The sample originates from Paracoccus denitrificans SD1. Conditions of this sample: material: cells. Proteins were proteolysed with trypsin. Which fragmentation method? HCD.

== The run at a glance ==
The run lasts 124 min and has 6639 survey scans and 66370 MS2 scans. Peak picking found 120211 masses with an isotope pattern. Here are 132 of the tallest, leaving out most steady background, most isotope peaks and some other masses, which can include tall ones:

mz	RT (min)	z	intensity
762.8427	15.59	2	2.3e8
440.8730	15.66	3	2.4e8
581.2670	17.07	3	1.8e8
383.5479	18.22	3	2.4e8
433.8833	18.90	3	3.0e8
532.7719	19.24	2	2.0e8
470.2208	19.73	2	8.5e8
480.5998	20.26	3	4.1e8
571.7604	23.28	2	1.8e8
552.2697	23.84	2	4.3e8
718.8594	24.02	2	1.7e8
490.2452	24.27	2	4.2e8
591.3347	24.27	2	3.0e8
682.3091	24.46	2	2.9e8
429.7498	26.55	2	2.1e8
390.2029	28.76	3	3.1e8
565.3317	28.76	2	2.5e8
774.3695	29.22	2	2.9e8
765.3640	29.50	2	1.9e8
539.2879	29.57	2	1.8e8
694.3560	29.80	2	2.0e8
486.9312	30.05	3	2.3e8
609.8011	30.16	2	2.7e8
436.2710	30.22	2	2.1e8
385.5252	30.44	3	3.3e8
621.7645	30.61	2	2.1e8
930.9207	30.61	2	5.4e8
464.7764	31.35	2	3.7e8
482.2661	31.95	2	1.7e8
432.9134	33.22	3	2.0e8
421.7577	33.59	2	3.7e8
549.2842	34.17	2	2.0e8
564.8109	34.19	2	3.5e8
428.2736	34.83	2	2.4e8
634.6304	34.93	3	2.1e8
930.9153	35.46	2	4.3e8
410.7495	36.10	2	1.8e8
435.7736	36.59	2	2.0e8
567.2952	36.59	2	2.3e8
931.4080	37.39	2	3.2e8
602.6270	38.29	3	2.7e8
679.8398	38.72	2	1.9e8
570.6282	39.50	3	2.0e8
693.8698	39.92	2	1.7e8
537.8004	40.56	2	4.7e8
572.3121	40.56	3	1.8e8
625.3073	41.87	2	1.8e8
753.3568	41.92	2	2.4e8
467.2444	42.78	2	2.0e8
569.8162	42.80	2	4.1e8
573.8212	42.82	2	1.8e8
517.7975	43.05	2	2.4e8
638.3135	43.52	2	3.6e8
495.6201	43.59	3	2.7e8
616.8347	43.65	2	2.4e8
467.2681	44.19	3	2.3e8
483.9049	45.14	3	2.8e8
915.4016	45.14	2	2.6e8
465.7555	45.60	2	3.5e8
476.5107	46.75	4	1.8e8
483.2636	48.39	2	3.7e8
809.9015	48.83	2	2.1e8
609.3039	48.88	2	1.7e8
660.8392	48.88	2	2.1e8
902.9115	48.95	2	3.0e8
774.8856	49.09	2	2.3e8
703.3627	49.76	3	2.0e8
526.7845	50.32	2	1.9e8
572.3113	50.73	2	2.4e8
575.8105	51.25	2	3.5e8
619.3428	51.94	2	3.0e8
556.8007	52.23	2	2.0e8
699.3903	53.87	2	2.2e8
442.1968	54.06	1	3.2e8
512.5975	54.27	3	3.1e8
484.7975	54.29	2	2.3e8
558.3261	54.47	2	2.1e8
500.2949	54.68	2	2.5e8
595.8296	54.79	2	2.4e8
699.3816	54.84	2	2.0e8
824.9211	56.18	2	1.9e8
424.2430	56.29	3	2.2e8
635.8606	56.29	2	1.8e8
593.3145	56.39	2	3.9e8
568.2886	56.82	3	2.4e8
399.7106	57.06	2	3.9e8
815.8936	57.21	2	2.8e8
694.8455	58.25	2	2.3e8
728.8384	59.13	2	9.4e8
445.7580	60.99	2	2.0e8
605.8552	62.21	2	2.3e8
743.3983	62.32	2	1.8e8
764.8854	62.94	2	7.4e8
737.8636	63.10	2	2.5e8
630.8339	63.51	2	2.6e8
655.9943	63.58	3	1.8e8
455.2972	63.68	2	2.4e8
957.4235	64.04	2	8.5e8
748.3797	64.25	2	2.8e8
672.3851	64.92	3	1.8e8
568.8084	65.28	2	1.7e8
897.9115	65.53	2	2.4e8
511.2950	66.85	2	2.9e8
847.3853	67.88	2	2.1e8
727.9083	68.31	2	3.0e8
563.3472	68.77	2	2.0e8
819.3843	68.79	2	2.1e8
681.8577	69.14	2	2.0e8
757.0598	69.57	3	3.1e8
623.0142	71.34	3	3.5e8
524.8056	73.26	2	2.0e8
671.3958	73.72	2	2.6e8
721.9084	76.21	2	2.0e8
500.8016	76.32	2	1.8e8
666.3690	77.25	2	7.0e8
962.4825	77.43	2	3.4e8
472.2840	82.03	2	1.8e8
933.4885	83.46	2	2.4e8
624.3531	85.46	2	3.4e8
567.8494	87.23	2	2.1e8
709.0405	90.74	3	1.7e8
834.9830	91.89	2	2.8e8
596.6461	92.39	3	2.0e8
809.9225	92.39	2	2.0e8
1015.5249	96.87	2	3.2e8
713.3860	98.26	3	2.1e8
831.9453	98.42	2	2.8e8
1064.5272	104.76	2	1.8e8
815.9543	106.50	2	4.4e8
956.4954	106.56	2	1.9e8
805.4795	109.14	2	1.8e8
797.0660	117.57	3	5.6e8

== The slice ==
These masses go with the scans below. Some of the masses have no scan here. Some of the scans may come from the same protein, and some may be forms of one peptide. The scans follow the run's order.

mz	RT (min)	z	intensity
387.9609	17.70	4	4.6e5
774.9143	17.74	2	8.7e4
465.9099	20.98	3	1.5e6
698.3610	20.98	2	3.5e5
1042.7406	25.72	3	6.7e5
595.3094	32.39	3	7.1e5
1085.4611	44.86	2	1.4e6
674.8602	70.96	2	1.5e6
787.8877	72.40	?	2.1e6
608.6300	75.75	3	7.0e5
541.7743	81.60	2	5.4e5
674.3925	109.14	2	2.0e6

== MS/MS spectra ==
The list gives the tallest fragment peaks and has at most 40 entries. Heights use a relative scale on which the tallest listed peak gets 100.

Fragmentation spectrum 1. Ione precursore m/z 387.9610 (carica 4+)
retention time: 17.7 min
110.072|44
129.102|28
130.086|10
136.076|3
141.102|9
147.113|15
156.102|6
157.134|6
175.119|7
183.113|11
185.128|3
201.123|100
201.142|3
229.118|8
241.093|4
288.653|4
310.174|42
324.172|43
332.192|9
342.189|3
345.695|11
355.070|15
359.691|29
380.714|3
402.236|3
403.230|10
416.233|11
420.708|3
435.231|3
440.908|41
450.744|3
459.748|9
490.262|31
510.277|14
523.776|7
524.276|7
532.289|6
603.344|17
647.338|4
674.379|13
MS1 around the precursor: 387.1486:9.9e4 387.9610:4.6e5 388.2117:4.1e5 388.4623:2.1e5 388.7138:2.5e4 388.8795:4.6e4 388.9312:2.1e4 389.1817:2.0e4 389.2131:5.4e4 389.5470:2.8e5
Fragment matches: {"y1": 147.113, "y3": 332.192, "y4": 403.230, "y5": 490.262, "y6": 603.344, "y7": 674.379, "y13^3+": 440.908, "b2": 229.118, "y1-18": 129.102, "y1-17": 130.086, "a2": 201.123, "int. LA-28": 157.134, "int. LA": 185.128, "int. ANR": 342.189, "imm(H)": 110.072}
What it could be:
1. DLANRPAHALSAGQK 0.99

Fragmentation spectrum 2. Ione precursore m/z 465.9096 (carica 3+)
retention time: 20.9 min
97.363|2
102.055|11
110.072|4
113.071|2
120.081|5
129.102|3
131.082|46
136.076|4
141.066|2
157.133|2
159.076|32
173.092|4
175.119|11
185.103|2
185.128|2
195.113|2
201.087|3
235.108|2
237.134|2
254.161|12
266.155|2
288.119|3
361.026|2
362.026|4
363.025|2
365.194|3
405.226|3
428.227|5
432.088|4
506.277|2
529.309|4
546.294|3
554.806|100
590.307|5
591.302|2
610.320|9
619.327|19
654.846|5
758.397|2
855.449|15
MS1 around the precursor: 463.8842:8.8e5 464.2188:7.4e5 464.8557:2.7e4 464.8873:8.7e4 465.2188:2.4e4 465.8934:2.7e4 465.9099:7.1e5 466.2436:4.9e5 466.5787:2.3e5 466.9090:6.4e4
Fragment matches: {"y1": 175.119, "y3": 405.226, "y5": 590.307, "y7": 758.397, "y8": 855.449, "y8^2+": 428.227, "y9^2+": 506.277, "y10^2+": 554.806, "y11^2+": 619.327, "y12^2+": 654.846, "b2": 159.076, "b3": 288.119, "y10-17^2+": 546.294, "y11-18^2+": 610.320, "b2-18": 141.066, "a2": 131.082, "int. AE-28": 173.092, "int. PP": 195.113, "int. AE": 201.087, "int. PR": 254.161, "imm(E)": 102.055}
What it could be:
1. SAEPRPPAGQMVR 0.99

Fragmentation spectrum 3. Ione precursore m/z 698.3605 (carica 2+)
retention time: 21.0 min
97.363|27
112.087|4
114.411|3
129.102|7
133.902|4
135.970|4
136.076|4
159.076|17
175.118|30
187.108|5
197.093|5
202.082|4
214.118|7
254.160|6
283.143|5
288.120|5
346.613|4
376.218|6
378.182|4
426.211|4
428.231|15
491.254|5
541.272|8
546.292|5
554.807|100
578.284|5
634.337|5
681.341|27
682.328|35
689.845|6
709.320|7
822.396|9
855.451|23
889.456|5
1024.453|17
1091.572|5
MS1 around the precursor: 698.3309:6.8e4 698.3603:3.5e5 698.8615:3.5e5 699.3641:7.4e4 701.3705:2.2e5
Same neutral mass as scan 2, at another charge and at about the same time. Recurring here: that scan's b2, b3, y1, y8, y8^2+ and y10^2+.
Fragment matches: {"y1": 175.118, "y8": 855.451, "y8^2+": 428.231, "y10^2+": 554.807, "b2": 159.076, "b3": 288.120, "b5": 541.272, "y10-17": 1091.572, "y10-17^2+": 546.292, "precursor-17^2+": 689.845, "int. PR": 254.160, "imm(R-17)": 112.087}
What it could be:
1. SAEPRPPAGQMVR 0.90

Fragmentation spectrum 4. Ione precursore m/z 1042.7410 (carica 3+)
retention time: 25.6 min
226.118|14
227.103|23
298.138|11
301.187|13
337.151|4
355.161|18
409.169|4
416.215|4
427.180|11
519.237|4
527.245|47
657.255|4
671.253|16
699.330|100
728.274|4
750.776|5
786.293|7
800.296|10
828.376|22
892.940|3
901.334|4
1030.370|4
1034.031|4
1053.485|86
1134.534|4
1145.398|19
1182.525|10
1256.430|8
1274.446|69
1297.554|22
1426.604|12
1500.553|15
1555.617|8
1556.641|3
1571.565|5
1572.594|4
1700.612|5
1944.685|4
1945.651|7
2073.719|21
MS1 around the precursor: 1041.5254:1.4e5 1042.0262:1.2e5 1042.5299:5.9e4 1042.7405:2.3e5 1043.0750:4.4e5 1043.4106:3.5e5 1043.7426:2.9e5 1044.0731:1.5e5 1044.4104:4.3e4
Fragment matches: {"y3": 301.187, "y4": 416.215, "y7": 699.330, "y8": 828.376, "y10": 1053.485, "y10^2+": 527.245, "y11": 1182.525, "y12": 1297.554, "y13": 1426.604, "y14": 1555.617, "b5": 657.255, "b6": 786.293, "b7": 901.334, "b8": 1030.370, "b9": 1145.398, "b10": 1274.446, "b12": 1500.553, "b12^2+": 750.776, "b13": 1571.565, "b14": 1700.612, "b16": 1944.685, "b17": 2073.719, "b10-18": 1256.430, "int. PQ": 226.118, "int. EP": 227.103, "int. PEA": 298.138, "int. EPQ-18": 337.151, "int. EPQ": 355.161, "int. EPEA": 427.180, "int. PEAEED": 671.253}
What it could be:
1. FENHEEDEDEPEAEEDEPQEPGEDGPK 0.99

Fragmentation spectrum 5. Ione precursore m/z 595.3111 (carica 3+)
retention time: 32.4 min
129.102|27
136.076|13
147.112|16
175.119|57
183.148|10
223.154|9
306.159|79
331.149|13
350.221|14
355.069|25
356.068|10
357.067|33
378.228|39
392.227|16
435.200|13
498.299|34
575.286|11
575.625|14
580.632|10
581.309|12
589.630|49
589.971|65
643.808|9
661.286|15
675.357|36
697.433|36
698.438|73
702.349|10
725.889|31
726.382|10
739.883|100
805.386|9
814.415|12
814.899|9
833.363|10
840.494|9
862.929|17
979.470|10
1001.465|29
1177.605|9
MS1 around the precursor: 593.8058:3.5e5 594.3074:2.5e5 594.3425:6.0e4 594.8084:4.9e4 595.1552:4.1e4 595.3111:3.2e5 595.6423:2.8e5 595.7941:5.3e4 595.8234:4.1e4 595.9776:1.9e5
Fragment matches: no ion series assigned
What it could be: unknown

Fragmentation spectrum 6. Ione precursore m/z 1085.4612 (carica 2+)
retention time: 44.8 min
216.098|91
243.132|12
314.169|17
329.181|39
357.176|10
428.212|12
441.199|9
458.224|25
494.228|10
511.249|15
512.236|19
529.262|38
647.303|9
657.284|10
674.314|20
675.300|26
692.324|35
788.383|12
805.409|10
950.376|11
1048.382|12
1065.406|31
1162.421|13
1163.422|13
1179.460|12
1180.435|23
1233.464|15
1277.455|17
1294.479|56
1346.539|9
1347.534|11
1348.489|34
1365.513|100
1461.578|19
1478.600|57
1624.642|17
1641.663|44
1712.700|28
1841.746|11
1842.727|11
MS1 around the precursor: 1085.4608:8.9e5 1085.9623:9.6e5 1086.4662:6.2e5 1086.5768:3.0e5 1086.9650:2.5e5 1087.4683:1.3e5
Fragment matches: no ion series assigned
What it could be: unassigned

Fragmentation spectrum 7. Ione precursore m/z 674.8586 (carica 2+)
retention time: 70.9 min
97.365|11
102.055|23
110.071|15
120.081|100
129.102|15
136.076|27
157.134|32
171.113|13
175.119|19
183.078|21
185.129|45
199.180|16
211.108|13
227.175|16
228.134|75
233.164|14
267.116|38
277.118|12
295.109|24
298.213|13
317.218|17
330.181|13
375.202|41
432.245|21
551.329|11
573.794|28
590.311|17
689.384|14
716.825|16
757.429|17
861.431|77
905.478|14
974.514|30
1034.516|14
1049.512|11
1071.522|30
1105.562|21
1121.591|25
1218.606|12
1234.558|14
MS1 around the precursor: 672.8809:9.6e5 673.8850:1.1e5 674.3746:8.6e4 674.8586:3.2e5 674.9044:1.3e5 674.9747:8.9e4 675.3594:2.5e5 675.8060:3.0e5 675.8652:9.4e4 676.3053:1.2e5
Fragment matches: {"y3": 317.218, "y4": 432.245, "y6": 590.311, "y7": 689.384, "y9": 861.431, "y10": 974.514, "y11": 1121.591, "b2": 228.134, "b3": 375.202, "y1-18": 129.102, "y12-17": 1218.606, "b2-17": 211.108, "int. LG": 171.113, "imm(F)": 120.081}
What it could be:
1. LNFLGDVSAN(deam)GLK 0.99

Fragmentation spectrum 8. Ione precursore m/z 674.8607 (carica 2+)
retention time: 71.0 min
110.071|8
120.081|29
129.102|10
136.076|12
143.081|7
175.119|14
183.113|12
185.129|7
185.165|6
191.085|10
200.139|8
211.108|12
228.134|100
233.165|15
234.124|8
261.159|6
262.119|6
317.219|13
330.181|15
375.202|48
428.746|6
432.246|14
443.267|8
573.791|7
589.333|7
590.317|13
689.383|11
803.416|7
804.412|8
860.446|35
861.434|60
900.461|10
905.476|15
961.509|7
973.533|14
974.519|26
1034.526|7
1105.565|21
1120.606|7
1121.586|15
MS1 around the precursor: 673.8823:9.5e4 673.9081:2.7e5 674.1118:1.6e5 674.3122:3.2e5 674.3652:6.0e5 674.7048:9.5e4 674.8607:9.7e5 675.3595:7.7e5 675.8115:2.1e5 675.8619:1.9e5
The same precursor as scan 7 and at about the same time. Recurring here: that scan's b3, y3, y4, y6, y7, y9, y10 and y11.
Fragment matches: {"y3": 317.219, "y4": 432.246, "y6": 590.317, "y7": 689.383, "y8": 804.412, "y9": 861.434, "y10": 974.519, "y11": 1121.586, "b2": 228.134, "b3": 375.202, "y1-18": 129.102, "b2-17": 211.108, "a2": 200.139, "int. FL-28": 233.165, "int. NF-28": 234.124, "int. FL": 261.159, "int. NF": 262.119, "imm(F)": 120.081}
What it could be:
1. LNFLGDVSAN(deam)GLK 0.99

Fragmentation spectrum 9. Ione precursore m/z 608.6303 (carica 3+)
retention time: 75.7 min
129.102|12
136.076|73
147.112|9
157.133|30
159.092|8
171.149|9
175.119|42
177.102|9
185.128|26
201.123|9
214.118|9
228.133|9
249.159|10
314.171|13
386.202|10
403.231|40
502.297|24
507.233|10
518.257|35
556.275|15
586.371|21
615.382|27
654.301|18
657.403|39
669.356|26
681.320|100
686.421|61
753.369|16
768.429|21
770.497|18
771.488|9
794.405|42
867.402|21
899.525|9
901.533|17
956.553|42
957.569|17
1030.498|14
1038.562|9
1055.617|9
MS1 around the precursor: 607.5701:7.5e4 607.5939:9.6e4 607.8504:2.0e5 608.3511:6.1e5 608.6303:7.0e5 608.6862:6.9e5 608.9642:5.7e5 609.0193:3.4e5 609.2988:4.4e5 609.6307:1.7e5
Fragment matches: {"y1": 175.119, "y3": 403.231, "y4": 518.257, "y5": 681.320, "y6": 794.405, "b6": 654.301, "b7": 753.369, "b8": 867.402, "y3-17": 386.202, "b9-17^2+": 507.233, "int. VN": 214.118, "imm(Y)": 136.076}
What it could be:
1. QSHGLMVNYLYDLDR 0.99

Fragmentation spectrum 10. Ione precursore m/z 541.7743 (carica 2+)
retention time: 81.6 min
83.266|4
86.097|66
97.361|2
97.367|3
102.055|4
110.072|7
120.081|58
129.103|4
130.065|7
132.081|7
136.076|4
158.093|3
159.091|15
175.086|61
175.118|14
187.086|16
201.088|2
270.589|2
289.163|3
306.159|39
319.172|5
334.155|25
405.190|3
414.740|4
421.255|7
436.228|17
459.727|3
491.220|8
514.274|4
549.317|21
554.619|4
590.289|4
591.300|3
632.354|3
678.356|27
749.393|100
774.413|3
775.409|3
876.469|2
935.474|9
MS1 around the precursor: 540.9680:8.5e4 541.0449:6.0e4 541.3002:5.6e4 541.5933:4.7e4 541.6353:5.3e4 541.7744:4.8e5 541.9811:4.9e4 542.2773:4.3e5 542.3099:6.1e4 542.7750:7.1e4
Fragment matches: {"y1": 175.118, "y3": 289.163, "y4": 436.228, "y5": 549.317, "y6": 678.356, "y7": 749.393, "y8": 935.474, "b2": 334.155, "b3": 405.190, "y1-17": 158.093, "y8-17^2+": 459.727, "a2": 306.159, "int. AE": 201.088, "imm(L/I)": 86.097, "imm(E)": 102.055, "imm(F)": 120.081, "imm(W)": 159.091}
What it could be:
1. FWAEIFGGR 0.99
Further peaks fit a co-eluting peptide: HLGLPNITALVGDGSR, charge 3, m/z 540.63; its peaks: y3 319.172, b4 421.255, y5 491.220, y6 590.289, b6 632.354, y8 774.413

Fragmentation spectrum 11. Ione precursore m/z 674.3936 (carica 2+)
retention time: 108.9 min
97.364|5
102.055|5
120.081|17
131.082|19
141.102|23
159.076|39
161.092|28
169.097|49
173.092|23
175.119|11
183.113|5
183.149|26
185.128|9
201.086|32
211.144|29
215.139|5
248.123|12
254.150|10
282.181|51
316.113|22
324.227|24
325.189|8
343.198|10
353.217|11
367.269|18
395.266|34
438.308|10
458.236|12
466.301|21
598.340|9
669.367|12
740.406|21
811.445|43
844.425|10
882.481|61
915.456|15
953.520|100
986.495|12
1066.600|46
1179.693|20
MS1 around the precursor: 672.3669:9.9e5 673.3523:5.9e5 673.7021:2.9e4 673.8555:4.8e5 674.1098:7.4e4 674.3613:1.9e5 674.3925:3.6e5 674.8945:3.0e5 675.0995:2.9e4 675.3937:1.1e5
Fragment matches: {"y1": 175.119, "y4": 598.340, "y5": 669.367, "y6": 740.406, "y7": 811.445, "y8": 882.481, "y9": 953.520, "y10": 1066.600, "y11": 1179.693, "b2": 169.097, "b3": 282.181, "b4": 395.266, "b5": 466.301, "a2": 141.102, "a4": 367.269, "a5": 438.308, "int. PL-28": 183.149, "int. LA": 185.128, "int. PL": 211.144, "int. PLL": 324.227, "imm(F)": 120.081}
What it could be:
1. APLLAAAAAYFLR 0.99

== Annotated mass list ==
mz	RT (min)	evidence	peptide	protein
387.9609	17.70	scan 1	DLANRPAHALSAGQK	ccmA
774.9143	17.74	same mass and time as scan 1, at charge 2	DLANRPAHALSAGQK	ccmA
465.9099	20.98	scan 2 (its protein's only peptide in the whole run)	SAEPRPPAGQMVR	TRAP transporter large permease protein (A1BB84) (rests on one peptide)
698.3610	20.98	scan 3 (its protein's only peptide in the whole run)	SAEPRPPAGQMVR	TRAP transporter large permease protein (A1BB84) (rests on one peptide)
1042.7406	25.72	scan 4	FENHEEDEDEPEAEEDEPQEPGEDGPK	Stringent starvation protein B (A1B3B0)
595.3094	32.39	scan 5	no label	-
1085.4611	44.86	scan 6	no label	-
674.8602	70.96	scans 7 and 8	LNFLGDVSAN(deam)GLK	Malonyl-CoA decarboxylase (A1B2S3)
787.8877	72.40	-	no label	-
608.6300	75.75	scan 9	QSHGLMVNYLYDLDR	Malonyl-CoA decarboxylase (A1B2S3)
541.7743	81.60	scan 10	FWAEIFGGR	ccmA
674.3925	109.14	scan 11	APLLAAAAAYFLR	Malonyl-CoA decarboxylase (A1B2S3)

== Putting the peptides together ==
- Scans 1 and 10: 2 peptides of Cytochrome c biogenesis ATP-binding export protein CcmA (ccmA, P52218). These scans cover residues 88-96 and 109-123 of its 210 residues.
- Scans 7, 8, 9 and 11: 3 peptides of Malonyl-CoA decarboxylase (Pden_1720, A1B2S3). These scans cover residues 362-374 and 400-427 of its 456 residues.